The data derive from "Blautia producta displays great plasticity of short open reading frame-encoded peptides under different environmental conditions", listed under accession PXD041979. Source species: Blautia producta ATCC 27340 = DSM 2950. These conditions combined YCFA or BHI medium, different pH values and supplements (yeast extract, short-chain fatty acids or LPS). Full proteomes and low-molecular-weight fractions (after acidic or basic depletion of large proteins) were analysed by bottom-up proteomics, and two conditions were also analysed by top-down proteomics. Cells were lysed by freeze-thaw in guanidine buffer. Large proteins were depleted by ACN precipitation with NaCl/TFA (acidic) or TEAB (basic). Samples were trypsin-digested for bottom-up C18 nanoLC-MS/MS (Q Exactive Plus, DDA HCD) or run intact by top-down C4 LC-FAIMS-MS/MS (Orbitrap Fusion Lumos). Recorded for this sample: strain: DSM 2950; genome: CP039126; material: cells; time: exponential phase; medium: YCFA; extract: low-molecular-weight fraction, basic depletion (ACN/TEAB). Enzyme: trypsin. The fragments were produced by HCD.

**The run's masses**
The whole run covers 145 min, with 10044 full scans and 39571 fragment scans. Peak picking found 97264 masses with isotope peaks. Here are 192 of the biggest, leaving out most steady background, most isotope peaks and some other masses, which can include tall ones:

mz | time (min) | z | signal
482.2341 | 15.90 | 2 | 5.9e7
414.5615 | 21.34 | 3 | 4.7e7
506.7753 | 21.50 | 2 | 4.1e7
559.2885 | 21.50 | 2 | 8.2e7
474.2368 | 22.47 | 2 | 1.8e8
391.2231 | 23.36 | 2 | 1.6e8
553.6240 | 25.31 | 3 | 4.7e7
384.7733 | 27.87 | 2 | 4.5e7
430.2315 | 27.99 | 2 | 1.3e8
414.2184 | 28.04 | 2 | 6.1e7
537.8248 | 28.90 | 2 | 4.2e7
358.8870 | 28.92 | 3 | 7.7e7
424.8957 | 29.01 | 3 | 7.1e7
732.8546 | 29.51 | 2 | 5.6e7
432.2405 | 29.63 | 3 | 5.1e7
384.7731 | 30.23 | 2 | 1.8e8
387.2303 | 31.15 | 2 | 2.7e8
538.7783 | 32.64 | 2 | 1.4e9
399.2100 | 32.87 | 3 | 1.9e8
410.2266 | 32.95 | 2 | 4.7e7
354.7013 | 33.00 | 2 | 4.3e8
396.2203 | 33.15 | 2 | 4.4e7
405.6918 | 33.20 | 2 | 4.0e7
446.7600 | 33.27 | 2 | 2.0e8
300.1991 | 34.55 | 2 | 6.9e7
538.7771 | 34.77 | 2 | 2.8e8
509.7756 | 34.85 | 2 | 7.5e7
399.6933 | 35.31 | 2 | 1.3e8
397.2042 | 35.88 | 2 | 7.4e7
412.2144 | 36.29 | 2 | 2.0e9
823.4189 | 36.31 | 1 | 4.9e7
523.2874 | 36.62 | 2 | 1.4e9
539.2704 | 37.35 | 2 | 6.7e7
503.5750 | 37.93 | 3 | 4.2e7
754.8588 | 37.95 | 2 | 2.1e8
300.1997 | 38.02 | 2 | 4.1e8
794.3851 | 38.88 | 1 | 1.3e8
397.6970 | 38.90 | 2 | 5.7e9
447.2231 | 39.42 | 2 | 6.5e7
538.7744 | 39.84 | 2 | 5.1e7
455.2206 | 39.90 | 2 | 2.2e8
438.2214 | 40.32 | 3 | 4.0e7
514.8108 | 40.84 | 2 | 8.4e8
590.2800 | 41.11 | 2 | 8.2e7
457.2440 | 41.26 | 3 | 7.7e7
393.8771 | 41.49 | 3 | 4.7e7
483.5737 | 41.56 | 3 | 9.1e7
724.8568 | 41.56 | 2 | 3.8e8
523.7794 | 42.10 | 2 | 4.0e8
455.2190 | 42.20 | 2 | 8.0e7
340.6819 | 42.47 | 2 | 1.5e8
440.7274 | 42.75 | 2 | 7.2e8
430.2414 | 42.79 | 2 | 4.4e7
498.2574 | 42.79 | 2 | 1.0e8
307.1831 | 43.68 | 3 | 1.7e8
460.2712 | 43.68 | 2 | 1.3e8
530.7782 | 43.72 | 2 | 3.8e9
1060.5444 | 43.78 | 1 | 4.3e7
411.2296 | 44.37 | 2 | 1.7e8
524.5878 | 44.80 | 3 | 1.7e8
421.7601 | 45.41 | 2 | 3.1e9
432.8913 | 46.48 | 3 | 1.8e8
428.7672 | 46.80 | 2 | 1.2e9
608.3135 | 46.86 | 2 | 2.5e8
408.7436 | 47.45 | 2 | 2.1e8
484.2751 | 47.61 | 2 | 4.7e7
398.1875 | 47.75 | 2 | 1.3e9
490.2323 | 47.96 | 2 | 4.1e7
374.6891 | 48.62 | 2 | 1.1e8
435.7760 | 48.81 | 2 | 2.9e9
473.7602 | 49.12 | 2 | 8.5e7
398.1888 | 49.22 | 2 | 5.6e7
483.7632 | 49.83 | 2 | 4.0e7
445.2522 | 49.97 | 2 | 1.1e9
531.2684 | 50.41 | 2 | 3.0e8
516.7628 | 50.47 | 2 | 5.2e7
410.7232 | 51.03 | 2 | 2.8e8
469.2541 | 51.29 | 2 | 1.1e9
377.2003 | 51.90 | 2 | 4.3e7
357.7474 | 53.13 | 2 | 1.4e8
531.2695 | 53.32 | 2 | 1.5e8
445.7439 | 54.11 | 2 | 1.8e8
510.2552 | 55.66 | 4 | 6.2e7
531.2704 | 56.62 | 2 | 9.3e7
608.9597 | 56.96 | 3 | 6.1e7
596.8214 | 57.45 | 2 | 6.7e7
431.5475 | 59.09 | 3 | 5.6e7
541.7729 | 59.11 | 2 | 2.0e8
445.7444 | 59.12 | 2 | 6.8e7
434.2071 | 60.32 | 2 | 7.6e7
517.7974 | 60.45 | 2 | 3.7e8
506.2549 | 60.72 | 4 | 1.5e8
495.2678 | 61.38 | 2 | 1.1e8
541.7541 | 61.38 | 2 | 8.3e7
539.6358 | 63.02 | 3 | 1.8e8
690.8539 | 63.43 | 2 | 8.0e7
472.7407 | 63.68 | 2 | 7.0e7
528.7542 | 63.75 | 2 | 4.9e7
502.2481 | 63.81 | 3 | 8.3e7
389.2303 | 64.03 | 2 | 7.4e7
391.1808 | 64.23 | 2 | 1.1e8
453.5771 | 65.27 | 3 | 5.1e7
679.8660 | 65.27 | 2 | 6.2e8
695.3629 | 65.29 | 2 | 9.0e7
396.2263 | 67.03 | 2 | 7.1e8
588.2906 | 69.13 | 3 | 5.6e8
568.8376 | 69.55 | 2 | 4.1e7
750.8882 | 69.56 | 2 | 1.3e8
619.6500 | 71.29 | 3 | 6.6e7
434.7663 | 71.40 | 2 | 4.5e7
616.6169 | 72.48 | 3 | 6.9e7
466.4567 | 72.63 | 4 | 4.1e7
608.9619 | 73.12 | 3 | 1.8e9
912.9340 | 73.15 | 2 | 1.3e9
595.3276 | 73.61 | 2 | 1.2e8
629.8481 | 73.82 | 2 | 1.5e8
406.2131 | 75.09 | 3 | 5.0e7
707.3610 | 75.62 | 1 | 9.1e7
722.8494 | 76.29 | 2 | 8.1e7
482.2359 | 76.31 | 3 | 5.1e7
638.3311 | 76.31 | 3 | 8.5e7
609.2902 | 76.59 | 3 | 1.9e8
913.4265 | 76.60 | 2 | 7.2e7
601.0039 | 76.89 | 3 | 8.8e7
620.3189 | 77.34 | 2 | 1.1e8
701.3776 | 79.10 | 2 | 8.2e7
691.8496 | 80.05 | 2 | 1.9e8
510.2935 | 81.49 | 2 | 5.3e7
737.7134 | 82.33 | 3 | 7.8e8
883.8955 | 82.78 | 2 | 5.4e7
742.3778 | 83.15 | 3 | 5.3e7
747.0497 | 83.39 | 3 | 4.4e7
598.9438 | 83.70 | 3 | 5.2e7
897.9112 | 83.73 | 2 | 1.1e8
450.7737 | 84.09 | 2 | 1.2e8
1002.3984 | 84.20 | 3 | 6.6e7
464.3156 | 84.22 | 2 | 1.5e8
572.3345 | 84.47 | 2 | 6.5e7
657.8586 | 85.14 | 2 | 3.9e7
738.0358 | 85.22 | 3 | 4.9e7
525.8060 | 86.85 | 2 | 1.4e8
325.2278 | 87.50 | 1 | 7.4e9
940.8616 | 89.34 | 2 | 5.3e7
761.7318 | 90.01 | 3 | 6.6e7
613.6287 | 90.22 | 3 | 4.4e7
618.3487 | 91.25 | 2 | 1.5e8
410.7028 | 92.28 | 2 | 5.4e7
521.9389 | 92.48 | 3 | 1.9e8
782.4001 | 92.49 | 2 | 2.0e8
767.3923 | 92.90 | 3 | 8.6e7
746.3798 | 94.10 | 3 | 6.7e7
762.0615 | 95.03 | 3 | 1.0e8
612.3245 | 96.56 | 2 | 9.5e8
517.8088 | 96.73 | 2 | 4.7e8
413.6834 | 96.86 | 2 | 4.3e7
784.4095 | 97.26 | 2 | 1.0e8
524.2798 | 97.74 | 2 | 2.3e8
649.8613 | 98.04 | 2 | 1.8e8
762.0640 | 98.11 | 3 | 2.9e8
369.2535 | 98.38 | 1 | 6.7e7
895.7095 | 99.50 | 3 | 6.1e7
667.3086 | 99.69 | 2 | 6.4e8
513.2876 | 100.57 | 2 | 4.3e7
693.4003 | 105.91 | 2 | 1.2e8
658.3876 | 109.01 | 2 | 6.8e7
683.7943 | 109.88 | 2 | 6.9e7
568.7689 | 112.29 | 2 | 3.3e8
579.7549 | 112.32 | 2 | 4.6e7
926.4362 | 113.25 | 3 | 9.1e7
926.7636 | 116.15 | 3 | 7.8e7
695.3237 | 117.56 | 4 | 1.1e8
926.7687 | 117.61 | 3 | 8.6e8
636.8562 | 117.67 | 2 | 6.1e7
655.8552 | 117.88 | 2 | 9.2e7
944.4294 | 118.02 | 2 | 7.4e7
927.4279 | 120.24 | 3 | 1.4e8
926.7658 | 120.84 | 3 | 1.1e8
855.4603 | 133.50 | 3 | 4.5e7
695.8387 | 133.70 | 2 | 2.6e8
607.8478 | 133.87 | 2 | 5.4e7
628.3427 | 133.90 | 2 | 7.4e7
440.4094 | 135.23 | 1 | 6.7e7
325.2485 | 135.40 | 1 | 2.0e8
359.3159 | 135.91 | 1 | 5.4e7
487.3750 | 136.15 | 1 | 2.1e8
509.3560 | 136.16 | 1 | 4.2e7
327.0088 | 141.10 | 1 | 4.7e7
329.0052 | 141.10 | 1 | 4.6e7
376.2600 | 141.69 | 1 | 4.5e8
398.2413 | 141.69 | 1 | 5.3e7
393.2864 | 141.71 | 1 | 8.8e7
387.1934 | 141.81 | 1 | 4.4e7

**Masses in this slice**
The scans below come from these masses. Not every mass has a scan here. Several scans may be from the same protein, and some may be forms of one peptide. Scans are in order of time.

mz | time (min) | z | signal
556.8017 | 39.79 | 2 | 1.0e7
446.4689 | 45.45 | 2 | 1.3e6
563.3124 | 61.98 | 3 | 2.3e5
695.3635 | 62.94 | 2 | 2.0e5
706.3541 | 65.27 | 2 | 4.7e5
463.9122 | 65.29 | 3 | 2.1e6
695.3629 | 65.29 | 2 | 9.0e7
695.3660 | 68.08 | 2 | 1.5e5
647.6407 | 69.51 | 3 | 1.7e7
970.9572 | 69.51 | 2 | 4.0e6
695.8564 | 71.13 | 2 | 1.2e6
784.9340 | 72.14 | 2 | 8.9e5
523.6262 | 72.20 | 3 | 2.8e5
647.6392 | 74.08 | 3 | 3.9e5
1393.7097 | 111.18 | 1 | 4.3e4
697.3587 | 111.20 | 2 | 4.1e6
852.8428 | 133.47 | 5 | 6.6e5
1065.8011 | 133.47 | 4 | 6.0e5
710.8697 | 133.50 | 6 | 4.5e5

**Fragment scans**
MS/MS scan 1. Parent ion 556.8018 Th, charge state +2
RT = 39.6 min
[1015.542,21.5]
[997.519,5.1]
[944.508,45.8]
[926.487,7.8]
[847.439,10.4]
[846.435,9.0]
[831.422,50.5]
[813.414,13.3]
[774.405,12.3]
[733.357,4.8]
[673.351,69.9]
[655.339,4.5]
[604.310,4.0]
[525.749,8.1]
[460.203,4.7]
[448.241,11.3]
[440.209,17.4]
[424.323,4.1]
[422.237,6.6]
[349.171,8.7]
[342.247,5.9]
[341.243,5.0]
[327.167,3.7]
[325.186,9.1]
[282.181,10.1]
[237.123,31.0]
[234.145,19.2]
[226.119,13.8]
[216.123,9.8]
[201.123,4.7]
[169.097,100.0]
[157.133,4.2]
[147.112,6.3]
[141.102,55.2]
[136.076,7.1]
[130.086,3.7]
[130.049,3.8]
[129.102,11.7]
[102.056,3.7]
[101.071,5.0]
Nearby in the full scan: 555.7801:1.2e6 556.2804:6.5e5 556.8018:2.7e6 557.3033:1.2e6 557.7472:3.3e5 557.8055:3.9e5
Assigned peaks:
* 169.097 = b2+
* 673.351 = y6+
* 141.102 = a2+
* 831.422 = y8+
* 944.508 = y9+
* 1015.542 = y10+
* 234.145 = y2+
* 226.119 = PQ internal
* 813.414 = y8-H2O+
* 774.405 = y7+
* 129.102 = y1-H2O+
* 448.241 = y4+
* 282.181 = b3+
* 325.186 = PQV internal
* 349.171 = y3+
* 926.487 = y9-H2O+
* 422.237 = b5-H2O+
* 147.112 = y1+
* 101.071 = Q immonium
* 655.339 = y6-H2O+
* 327.167 = TPQ internal
* 130.086 = y1-NH3+
Proposed peptides:
1) PAIGTPQVDSK - high, 99%

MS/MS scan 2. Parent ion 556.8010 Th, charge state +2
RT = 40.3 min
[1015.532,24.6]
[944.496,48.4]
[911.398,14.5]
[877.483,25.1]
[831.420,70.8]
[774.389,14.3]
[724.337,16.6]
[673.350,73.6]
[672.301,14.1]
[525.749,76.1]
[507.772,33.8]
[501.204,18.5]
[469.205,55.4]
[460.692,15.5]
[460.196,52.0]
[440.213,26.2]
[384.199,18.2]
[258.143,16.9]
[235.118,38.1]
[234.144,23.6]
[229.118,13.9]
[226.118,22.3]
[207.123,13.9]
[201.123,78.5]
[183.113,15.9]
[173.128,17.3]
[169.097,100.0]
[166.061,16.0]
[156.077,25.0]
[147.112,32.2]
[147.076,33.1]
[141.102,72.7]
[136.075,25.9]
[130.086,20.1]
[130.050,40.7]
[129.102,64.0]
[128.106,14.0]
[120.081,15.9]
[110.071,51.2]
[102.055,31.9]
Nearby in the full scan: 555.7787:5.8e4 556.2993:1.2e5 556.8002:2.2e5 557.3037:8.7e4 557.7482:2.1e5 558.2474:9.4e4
The same precursor as scan 1. The peaks in common include scan 1's b2+, y1+, y2+, y6+, y7+, y8+, y9+ and y10+.
Assigned peaks:
* 169.097 = b2+
* 673.350 = y6+
* 141.102 = a2+
* 831.420 = y8+
* 129.102 = y1-H2O+
* 944.496 = y9+
* 147.112 = y1+
* 440.213 = PQVD internal
* 1015.532 = y10+
* 234.144 = y2+
* 130.086 = y1-NH3+
* 774.389 = y7+
Proposed peptides:
1) PAIGTPQVDSK - high, 99%

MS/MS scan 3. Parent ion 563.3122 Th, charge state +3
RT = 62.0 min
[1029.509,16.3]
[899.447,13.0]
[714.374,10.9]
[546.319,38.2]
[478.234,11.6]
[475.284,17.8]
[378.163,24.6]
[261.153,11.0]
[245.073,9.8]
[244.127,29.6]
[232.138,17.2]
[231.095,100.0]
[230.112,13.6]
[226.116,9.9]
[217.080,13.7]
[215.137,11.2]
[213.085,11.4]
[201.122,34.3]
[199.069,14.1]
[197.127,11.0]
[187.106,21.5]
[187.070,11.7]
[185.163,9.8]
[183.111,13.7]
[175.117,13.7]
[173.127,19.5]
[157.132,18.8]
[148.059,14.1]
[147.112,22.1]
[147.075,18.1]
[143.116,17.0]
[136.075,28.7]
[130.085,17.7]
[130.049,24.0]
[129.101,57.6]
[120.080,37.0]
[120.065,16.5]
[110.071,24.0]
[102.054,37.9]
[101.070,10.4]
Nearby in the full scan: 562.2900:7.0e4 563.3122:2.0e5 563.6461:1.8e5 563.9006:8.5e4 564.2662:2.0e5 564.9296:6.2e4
Assigned peaks:
* 129.101 = y1-H2O+
* 546.319 = y5+
* 244.127 = y2-NH3+
* 147.112 = y1+
* 475.284 = y4+
* 130.085 = y1-NH3+
* 143.116 = a2+
* 1029.509 = b10+
* 261.153 = y2+
* 714.374 = b14++
Proposed peptides:
1) AVKISVDDSNIALTNK - fairly high, 90%

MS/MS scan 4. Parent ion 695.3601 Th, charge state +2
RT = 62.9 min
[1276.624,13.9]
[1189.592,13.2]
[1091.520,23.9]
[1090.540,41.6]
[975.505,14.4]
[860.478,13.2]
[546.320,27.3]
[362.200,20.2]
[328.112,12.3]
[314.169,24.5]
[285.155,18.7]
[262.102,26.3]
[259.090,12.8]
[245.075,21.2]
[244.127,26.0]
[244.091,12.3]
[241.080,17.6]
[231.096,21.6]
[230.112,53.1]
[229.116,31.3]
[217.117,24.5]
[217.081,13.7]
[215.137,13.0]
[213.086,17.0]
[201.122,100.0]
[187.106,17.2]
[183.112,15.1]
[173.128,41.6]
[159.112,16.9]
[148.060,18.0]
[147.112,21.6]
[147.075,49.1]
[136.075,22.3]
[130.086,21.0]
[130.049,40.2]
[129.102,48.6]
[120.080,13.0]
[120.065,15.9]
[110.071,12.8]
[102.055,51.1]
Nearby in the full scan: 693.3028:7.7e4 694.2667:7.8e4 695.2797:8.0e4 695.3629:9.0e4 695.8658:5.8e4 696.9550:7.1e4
Assigned peaks:
* 201.122 = b2+
* 129.102 = y1-H2O+
* 173.128 = a2+
* 1090.540 = y10+
* 546.320 = y5+
* 244.127 = y2-NH3+
* 147.112 = y1+
* 130.086 = y1-NH3+
* 362.200 = y3+
* 183.112 = b2-H2O+
* 975.505 = y9+
* 1276.624 = y12+
* 860.478 = y8+
* 1189.592 = y11+
Proposed peptides:
1) ISVDDSNIALTNK - fairly high, 90%

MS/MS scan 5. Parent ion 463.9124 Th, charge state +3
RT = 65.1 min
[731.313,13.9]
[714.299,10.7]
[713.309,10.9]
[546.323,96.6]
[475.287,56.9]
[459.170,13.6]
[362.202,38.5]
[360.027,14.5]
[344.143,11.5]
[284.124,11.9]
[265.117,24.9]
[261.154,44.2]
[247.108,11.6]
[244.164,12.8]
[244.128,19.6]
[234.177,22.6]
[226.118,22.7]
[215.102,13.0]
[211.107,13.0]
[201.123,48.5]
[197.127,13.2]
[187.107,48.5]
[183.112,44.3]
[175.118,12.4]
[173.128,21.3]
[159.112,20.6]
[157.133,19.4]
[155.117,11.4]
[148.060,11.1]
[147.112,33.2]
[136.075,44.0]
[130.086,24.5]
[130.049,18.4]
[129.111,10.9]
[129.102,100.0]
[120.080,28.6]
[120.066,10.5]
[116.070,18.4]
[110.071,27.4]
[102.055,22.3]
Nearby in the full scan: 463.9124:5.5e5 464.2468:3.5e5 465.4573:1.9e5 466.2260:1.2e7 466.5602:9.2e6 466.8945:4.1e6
The same neutral mass as scan 4, at another charge, but 2 min later. Shared peaks include scan 4's b2+, y1+, y3+ and y5+.
Assigned peaks:
* 129.102 = y1-H2O+
* 546.323 = y5+
* 475.287 = y4+
* 201.123 = b2+
* 187.107 = SV internal
* 183.112 = b2-H2O+
* 261.154 = y2+
* 362.202 = y3+
* 147.112 = y1+
* 130.086 = y1-NH3+
* 173.128 = a2+
* 159.112 = SV-CO internal
* 244.128 = y2-NH3+
* 731.313 = b7+
* 215.102 = VD internal
* 713.309 = b7-H2O+
* 714.299 = b7-NH3+
Proposed peptides:
1) ISVDDSNIALTNK - high, 99%

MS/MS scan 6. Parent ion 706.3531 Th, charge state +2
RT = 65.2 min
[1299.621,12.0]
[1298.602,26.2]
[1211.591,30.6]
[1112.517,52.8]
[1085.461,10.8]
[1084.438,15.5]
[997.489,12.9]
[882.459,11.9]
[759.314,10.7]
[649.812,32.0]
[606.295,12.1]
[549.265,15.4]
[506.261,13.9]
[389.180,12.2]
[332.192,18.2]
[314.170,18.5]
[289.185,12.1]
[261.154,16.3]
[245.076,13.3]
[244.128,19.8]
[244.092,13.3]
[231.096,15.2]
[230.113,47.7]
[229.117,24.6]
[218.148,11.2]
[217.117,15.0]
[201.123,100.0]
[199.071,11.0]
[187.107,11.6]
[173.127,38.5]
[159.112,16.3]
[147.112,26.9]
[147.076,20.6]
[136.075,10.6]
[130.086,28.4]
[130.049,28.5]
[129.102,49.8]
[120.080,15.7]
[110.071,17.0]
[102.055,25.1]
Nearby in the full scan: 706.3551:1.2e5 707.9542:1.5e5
Against scan 5, the neutral mass is about 21.98 Da heavier. Shared peaks include scan 5's b2+, y1+ and y2+.
Assigned peaks:
* 201.123 = b2+
* 1112.517 = y10+
* 129.102 = y1-H2O+
* 173.127 = a2+
* 649.812 = y12++
* 1211.591 = y11+
* 130.086 = y1-NH3+
* 147.112 = y1+
* 244.128 = y2-NH3+
* 159.112 = SV-CO internal
* 261.154 = y2+
* 997.489 = y9+
* 606.295 = y11++
* 187.107 = SV internal
Proposed peptides:
1) ISVDDSNIALTNK with a sodium ion in place of a proton (+21.982 Da) (unlocalised) - fairly high, 90%

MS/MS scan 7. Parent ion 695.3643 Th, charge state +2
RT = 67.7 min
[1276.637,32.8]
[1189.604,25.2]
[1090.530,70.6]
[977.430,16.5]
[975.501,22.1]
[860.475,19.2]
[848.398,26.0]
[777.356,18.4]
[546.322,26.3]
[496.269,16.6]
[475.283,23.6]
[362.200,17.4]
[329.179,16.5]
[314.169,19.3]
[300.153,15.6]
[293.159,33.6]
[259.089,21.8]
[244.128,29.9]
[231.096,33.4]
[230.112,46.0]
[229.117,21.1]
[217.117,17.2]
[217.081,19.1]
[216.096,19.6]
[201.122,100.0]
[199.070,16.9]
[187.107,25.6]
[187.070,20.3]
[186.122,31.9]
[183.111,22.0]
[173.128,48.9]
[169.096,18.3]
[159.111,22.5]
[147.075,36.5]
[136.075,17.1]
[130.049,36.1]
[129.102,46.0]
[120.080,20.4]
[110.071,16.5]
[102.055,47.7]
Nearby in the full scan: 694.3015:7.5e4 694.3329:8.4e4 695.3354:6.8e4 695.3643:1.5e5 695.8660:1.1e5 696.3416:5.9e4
The same neutral mass as scan 5, in a different charge state, but 3 min later. Recurring here: scan 5's b2+, y3+, y4+ and y5+.
Assigned peaks:
* 201.122 = b2+
* 1090.530 = y10+
* 173.128 = a2+
* 129.102 = y1-H2O+
* 1276.637 = y12+
* 244.128 = y2-NH3+
* 546.322 = y5+
* 1189.604 = y11+
* 475.283 = y4+
* 975.501 = y9+
* 183.111 = b2-H2O+
* 860.475 = y8+
* 362.200 = y3+
* 329.179 = LTN internal
Proposed peptides:
1) ISVDDSNIALTNK - high, 99%

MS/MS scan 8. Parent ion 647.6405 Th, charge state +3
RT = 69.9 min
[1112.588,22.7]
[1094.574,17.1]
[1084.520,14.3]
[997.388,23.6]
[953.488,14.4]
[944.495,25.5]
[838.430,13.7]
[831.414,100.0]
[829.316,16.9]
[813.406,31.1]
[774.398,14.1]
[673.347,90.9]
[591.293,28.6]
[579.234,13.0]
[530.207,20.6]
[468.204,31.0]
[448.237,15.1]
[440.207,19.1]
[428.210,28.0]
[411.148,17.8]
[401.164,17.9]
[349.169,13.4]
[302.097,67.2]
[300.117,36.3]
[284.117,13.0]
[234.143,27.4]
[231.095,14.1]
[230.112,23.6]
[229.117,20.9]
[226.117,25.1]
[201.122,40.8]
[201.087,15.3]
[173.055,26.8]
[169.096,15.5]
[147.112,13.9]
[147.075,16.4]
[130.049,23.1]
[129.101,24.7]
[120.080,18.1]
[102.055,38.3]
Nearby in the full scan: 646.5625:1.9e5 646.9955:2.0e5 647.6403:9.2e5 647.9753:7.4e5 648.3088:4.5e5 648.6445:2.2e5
Against scan 1, this peptide measures about 828.31 Da heavier. Shared peaks include that scan's y1+, y2+, y3+, y4+, y6+, y7+, y8+ and y9+.
Assigned peaks:
* 831.414 = y8+
* 673.347 = y6+
* 302.097 = b3+
* 201.122 = EV-CO internal
* 102.055 = E immonium
* 300.117 = PSD internal
* 813.406 = y8-H2O+
* 468.204 = PSDPA internal
* 234.143 = y2+
* 173.055 = b2+
* 944.495 = y9+
* 226.117 = PQ internal
* 129.101 = y1-H2O+
* 1112.588 = y11+
* 229.117 = EV internal
* 530.207 = b5+
* 401.164 = b4+
* 1094.574 = y11-H2O+
* 829.316 = b8+
* 169.096 = PA internal
* 448.237 = y4+
* 774.398 = y7+
* 147.112 = y1+
* 349.169 = y3+
Proposed peptides:
1) DGEVEPSDPAIGTPQVDSK - high, 99%

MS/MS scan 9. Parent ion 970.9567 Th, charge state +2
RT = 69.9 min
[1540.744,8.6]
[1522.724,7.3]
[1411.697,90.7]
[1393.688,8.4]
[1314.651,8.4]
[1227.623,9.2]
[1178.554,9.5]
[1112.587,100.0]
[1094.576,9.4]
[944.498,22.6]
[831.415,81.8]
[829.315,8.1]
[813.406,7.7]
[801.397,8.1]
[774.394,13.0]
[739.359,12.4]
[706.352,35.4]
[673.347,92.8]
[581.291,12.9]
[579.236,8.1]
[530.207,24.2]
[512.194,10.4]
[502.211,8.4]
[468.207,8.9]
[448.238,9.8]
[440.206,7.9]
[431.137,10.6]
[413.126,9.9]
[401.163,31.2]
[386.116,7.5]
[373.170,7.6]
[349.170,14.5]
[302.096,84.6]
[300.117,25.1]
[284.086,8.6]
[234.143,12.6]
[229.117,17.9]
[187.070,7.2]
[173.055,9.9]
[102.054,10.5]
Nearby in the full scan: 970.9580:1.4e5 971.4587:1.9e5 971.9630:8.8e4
Same neutral mass as scan 8, in a different charge state and at about the same time. Shared peaks include scan 8's y2+, y3+, y4+, y6+, y7+, y8+, y9+ and y11+.
Assigned peaks:
* 1112.587 = y11+
* 673.347 = y6+
* 1411.697 = y14+
* 302.096 = b3+
* 831.415 = y8+
* 706.352 = y14++
* 401.163 = b4+
* 300.117 = PSD internal
* 530.207 = b5+
* 944.498 = y9+
* 229.117 = EV internal
* 349.170 = y3+
* 774.394 = y7+
* 581.291 = PSDPAI internal
* 234.143 = y2+
* 102.054 = E immonium
* 512.194 = b5-H2O+
* 173.055 = b2+
* 448.238 = y4+
* 1094.576 = y11-H2O+
* 1227.623 = y12+
* 468.207 = PSDPA internal
* 1540.744 = y15+
* 284.086 = b3-H2O+
* 1393.688 = y14-H2O+
* 502.211 = a5+
* 1314.651 = y13+
* 829.315 = b8+
* 813.406 = y8-H2O+
* 373.170 = a4+
* 1522.724 = y15-H2O+
* 187.070 = GE internal
Proposed peptides:
1) DGEVEPSDPAIGTPQVDSK - high, 99%

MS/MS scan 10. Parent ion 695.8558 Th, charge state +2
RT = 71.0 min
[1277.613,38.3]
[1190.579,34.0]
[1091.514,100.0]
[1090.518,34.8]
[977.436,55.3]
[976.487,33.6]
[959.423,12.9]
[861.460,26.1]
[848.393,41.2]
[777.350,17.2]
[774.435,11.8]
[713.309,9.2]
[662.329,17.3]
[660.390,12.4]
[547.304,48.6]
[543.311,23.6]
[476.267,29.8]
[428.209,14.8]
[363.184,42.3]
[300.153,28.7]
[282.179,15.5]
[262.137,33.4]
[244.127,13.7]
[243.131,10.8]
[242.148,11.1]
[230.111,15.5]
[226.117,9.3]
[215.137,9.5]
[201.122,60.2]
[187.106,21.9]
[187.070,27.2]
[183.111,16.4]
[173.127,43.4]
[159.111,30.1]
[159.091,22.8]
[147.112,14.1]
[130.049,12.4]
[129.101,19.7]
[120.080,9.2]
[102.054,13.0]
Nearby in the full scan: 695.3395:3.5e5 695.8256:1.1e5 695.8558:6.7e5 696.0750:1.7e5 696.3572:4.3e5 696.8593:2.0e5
Compared with scan 5, this peptide measures about 0.98 Da heavier. The peaks in common include that scan's b2+ and y1+. Moved by the same mass: that scan's y2+ to 262.137, y3+ to 363.184, y4+ to 476.267, y5+ to 547.304.
Assigned peaks:
* 1091.514 = y10+
* 201.122 = b2+
* 547.304 = y5+
* 173.127 = a2+
* 363.184 = y3+
* 1277.613 = y12+
* 1190.579 = y11+
* 976.487 = y9+
* 262.137 = y2+
* 159.111 = SV-CO internal
* 476.267 = y4+
* 861.460 = y8+
* 187.106 = SV internal
* 129.101 = y1-H2O+
* 183.111 = b2-H2O+
* 282.179 = b3-H2O+
* 147.112 = y1+
* 244.127 = y2-H2O+
* 660.390 = y6+
* 774.435 = y7+
* 215.137 = LT internal
* 713.309 = b7-H2O+
Proposed peptides:
1) ISVDDSNIALTN(+0.98)K - high, 99%

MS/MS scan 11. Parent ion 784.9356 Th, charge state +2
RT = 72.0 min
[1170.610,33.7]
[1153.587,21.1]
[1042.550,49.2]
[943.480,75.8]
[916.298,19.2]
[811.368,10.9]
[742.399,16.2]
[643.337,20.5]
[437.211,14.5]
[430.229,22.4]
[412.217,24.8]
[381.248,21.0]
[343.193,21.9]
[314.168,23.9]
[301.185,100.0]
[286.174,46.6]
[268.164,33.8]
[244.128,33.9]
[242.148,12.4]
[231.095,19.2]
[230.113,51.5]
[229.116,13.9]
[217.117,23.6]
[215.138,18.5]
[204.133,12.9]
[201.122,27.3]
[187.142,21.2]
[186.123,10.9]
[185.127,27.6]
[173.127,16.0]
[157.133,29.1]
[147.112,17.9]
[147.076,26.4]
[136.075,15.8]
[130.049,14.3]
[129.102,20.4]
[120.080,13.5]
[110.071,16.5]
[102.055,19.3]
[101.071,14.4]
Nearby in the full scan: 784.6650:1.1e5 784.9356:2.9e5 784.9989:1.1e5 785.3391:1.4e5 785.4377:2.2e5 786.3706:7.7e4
Assigned peaks:
* 301.185 = y3+
* 943.480 = y9+
* 1042.550 = y10+
* 286.174 = b3+
* 268.164 = b3-H2O+
* 1170.610 = y11+
* 157.133 = a2+
* 185.127 = b2+
* 201.122 = VE-CO internal
* 412.217 = y4-H2O+
* 430.229 = y4+
* 343.193 = TLQ internal
* 187.142 = IT-CO internal
* 1153.587 = y11-NH3+
* 381.248 = b4-H2O+
* 643.337 = y6+
* 129.102 = y1-H2O+
* 102.055 = E immonium
* 215.138 = IT internal
* 147.112 = y1+
* 742.399 = y7+
* 101.071 = Q immonium
* 229.116 = VE internal
* 204.133 = y2+
* 242.148 = LQ internal
* 186.123 = y2-H2O+
Proposed peptides:
1) AITLQVSNVNVEPGK - high, 99%

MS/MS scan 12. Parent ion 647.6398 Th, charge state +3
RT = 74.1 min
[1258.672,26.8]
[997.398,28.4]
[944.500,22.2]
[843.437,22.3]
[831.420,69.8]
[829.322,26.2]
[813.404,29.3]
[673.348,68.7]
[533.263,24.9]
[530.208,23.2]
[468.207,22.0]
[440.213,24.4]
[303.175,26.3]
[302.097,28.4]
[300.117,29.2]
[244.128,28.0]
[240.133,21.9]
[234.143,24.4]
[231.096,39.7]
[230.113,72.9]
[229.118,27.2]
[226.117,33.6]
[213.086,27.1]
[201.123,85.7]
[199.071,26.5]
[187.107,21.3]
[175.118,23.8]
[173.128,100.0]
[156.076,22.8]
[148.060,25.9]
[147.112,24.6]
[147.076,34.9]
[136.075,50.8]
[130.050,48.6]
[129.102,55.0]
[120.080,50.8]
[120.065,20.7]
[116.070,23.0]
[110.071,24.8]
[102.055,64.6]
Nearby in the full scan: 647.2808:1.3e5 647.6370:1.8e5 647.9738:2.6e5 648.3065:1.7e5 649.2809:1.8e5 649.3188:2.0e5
Same neutral mass as scan 9, in a different charge state, but 4 min later. The peaks in common include that scan's b3+, b5+, b8+, y2+, y6+, y8+ and y9+.
Assigned peaks:
* 831.420 = y8+
* 673.348 = y6+
* 102.055 = E immonium
* 129.102 = y1-H2O+
* 813.404 = y8-H2O+
* 300.117 = PSD internal
* 302.097 = b3+
* 997.398 = b10+
* 829.322 = b8+
* 147.112 = y1+
* 234.143 = y2+
* 440.213 = PQVD internal
* 530.208 = b5+
* 944.500 = y9+
* 468.207 = PSDPA internal
Proposed peptides:
1) DGEVEPSDPAIGTPQVDSK - fairly high, 90%

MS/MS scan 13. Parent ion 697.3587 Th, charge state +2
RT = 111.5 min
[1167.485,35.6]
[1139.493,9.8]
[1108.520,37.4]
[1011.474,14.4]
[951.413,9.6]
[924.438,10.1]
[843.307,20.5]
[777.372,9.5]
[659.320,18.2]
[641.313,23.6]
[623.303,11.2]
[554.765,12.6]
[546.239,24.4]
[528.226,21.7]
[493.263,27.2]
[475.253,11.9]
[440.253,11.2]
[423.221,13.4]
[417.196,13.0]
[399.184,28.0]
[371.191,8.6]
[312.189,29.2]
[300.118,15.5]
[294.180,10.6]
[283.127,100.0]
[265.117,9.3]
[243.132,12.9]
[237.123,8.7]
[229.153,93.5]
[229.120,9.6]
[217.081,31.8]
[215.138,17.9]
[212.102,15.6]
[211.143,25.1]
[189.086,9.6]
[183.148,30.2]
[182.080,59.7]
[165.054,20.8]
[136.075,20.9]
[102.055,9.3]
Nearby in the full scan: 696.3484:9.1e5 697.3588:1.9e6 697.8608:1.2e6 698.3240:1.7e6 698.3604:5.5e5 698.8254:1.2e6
Assigned peaks:
* 283.127 = y2+
* 182.080 = y1+
* 217.081 = b2+
* 183.148 = PI-CO internal
* 312.189 = PIT internal
* 399.184 = b4-H2O+
* 493.263 = y4+
* 211.143 = PI internal
* 546.239 = b5+
* 641.313 = b6-H2O+
* 528.226 = b5-H2O+
* 136.075 = Y immonium
* 659.320 = b6+
* 215.138 = IT internal
* 300.118 = b3-H2O+
* 417.196 = b4+
* 243.132 = EI internal
* 475.253 = y4-H2O+
* 294.180 = PIT-H2O internal
* 189.086 = a2+
* 102.055 = a1+
* 265.117 = y2-H2O+
Proposed peptides:
1) ESTVEIIEPITY - high, 99%

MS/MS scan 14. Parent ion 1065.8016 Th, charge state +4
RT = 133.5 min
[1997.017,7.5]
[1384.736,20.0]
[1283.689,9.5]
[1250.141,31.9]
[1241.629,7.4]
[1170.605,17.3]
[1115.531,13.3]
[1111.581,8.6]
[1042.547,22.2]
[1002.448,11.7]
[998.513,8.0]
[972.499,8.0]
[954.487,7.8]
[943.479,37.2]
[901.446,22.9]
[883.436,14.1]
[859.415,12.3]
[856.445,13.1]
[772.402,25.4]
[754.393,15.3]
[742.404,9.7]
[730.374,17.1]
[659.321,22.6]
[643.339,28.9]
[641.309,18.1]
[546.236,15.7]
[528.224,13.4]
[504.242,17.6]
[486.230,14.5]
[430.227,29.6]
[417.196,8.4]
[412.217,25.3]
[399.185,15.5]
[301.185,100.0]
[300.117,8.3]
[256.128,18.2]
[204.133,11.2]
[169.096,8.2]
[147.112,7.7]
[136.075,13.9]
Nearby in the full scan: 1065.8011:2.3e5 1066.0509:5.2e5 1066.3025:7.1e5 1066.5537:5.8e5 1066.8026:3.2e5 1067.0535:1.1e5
Relative to scan 11, this peptide measures about 2691.32 Da heavier. Shared peaks include that scan's y2+, y3+, y4+, y6+, y7+, y9+, y10+ and y11+.
Assigned peaks:
* 301.185 = y3+
* 943.479 = y9+
* 1250.141 = y24++
* 430.227 = y4+
* 643.339 = y6+
* 772.402 = b7+
* 412.217 = y4-H2O+
* 901.446 = b8+
* 659.321 = b6+
* 1042.547 = y10+
* 1384.736 = y13+
* 256.128 = PAS internal
* 641.309 = b6-H2O+
* 504.242 = PASFT internal
* 1170.605 = y11+
* 546.236 = b5+
* 399.185 = b4-H2O+
* 754.393 = b7-H2O+
* 883.436 = b8-H2O+
* 136.075 = Y immonium
* 528.224 = b5-H2O+
* 856.445 = y8+
* 204.133 = y2+
* 742.404 = y7+
* 1283.689 = y12+
* 1111.581 = b10+
* 417.196 = b4+
* 300.117 = b3-H2O+
* 169.096 = PA internal
* 147.112 = y1+
* 1241.629 = y24-NH3++
Proposed peptides:
1) ESTVEIIEPITYSVSIPASFTPDTNAITLQVSNVNVEPGK - high, 99%

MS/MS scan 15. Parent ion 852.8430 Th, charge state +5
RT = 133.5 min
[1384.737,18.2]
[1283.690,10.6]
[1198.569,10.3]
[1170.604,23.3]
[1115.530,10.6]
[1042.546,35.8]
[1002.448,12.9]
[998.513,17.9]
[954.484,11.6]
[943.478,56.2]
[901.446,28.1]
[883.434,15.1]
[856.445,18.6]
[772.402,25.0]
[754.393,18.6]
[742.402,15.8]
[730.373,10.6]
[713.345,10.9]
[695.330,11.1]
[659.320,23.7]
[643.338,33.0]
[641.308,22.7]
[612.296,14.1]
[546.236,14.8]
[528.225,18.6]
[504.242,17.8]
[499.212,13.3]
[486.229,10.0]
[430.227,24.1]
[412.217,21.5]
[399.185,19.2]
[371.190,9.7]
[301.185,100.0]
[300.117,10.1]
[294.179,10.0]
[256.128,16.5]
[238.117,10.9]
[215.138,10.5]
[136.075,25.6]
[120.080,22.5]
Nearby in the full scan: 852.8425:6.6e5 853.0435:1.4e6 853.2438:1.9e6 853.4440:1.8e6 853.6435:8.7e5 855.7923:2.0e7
The same neutral mass as scan 14, at another charge and at about the same time. Shared peaks include scan 14's y6+, y7+, y8+, y9+, y10+, y11+, y12+ and y13+.
Assigned peaks:
* 301.185 = y3+
* 943.478 = y9+
* 1042.546 = y10+
* 643.338 = y6+
* 901.446 = b8+
* 136.075 = Y immonium
* 772.402 = b7+
* 430.227 = y4+
* 659.320 = b6+
* 1170.604 = y11+
* 641.308 = b6-H2O+
* 120.080 = F immonium
* 412.217 = y4-H2O+
* 399.185 = b4-H2O+
* 856.445 = y8+
* 754.393 = b7-H2O+
* 528.225 = b5-H2O+
* 1384.737 = y13+
* 504.242 = PASFT internal
* 256.128 = PAS internal
* 742.402 = y7+
* 883.434 = b8-H2O+
* 546.236 = b5+
* 612.296 = PDTNAI internal
* 499.212 = PDTNA internal
* 238.117 = PAS-H2O internal
* 1283.690 = y12+
* 215.138 = IT internal
* 300.117 = b3-H2O+
Proposed peptides:
1) ESTVEIIEPITYSVSIPASFTPDTNAITLQVSNVNVEPGK - fairly high, 90%

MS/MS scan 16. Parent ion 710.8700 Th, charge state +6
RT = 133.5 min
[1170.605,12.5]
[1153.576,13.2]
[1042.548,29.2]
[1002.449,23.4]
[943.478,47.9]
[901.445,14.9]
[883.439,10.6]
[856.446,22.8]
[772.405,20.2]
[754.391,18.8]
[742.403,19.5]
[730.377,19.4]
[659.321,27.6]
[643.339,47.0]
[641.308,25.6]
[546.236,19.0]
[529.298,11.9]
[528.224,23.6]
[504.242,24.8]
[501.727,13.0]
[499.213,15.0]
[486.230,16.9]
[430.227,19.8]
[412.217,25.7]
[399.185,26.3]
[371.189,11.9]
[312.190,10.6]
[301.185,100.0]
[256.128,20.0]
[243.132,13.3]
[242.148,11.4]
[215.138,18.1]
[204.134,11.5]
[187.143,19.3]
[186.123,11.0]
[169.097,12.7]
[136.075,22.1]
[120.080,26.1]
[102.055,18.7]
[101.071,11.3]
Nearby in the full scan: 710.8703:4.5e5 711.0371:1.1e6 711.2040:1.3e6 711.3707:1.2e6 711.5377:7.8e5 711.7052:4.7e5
Same neutral mass as scan 14, at another charge and at about the same time. The peaks in common include scan 14's y3+, y4+, y6+, y7+, y8+, y9+, y10+ and y11+.
Assigned peaks:
* 301.185 = y3+
* 943.478 = y9+
* 643.339 = y6+
* 1042.548 = y10+
* 659.321 = b6+
* 399.185 = b4-H2O+
* 120.080 = F immonium
* 412.217 = y4-H2O+
* 641.308 = b6-H2O+
* 504.242 = PASFT internal
* 528.224 = b5-H2O+
* 856.446 = y8+
* 136.075 = Y immonium
* 772.405 = b7+
* 256.128 = PAS internal
* 430.227 = y4+
* 742.403 = y7+
* 187.143 = IT-CO internal
* 546.236 = b5+
* 754.391 = b7-H2O+
* 102.055 = a1+
* 215.138 = IT internal
* 499.213 = PDTNA internal
* 901.445 = b8+
* 243.132 = EI internal
* 1153.576 = y11-NH3+
* 169.097 = PA internal
* 1170.605 = y11+
* 529.298 = y5+
* 204.134 = y2+
* 242.148 = LQ internal
* 101.071 = Q immonium
* 186.123 = y2-H2O+
* 883.439 = b8-H2O+
* 312.190 = PIT internal
Proposed peptides:
1) ESTVEIIEPITYSVSIPASFTPDTNAITLQVSNVNVEPGK - fairly high, 90%

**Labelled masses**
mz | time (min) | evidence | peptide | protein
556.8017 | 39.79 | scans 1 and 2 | PAIGTPQVDSK | WxL domain-containing protein (A0ABX6JDN2)
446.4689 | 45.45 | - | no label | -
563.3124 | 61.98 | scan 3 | AVKISVDDSNIALTNK | WxL domain-containing protein (A0ABX6JDN2)
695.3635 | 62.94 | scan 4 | ISVDDSNIALTNK | WxL domain-containing protein (A0ABX6JDN2)
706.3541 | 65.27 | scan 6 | ISVDDSNIALTNK with a sodium ion in place of a proton (+21.982 Da); the site is not settled | WxL domain-containing protein (A0ABX6JDN2)
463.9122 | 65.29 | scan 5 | ISVDDSNIALTNK | WxL domain-containing protein (A0ABX6JDN2)
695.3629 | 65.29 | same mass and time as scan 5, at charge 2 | ISVDDSNIALTNK | WxL domain-containing protein (A0ABX6JDN2)
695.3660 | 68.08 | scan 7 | ISVDDSNIALTNK | WxL domain-containing protein (A0ABX6JDN2)
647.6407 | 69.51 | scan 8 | DGEVEPSDPAIGTPQVDSK | WxL domain-containing protein (A0ABX6JDN2)
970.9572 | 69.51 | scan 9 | DGEVEPSDPAIGTPQVDSK | WxL domain-containing protein (A0ABX6JDN2)
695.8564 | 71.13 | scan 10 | ISVDDSNIALTN(+0.98)K | WxL domain-containing protein (A0ABX6JDN2)
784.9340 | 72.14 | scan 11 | AITLQVSNVNVEPGK | WxL domain-containing protein (A0ABX6JDN2)
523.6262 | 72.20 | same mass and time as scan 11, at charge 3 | AITLQVSNVNVEPGK | WxL domain-containing protein (A0ABX6JDN2)
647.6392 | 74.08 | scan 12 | DGEVEPSDPAIGTPQVDSK | WxL domain-containing protein (A0ABX6JDN2)
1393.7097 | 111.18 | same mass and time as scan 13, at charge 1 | ESTVEIIEPITY | WxL domain-containing protein (A0ABX6JDN2)
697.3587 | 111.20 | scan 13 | ESTVEIIEPITY | WxL domain-containing protein (A0ABX6JDN2)
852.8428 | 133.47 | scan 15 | ESTVEIIEPITYSVSIPASFTPDTNAITLQVSNVNVEPGK | WxL domain-containing protein (A0ABX6JDN2)
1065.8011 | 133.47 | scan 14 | ESTVEIIEPITYSVSIPASFTPDTNAITLQVSNVNVEPGK | WxL domain-containing protein (A0ABX6JDN2)
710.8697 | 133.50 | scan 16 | ESTVEIIEPITYSVSIPASFTPDTNAITLQVSNVNVEPGK | WxL domain-containing protein (A0ABX6JDN2)

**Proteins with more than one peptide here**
- Scans 1, 2, 3, 4, 5, 6, 7, 8, 9, 10, 11, 12, 13, 14, 15 and 16: 7 peptides of WxL domain-containing protein (GXM18_15590, A0ABX6JDN2). These scans cover residues 26-100 of its 166 residues.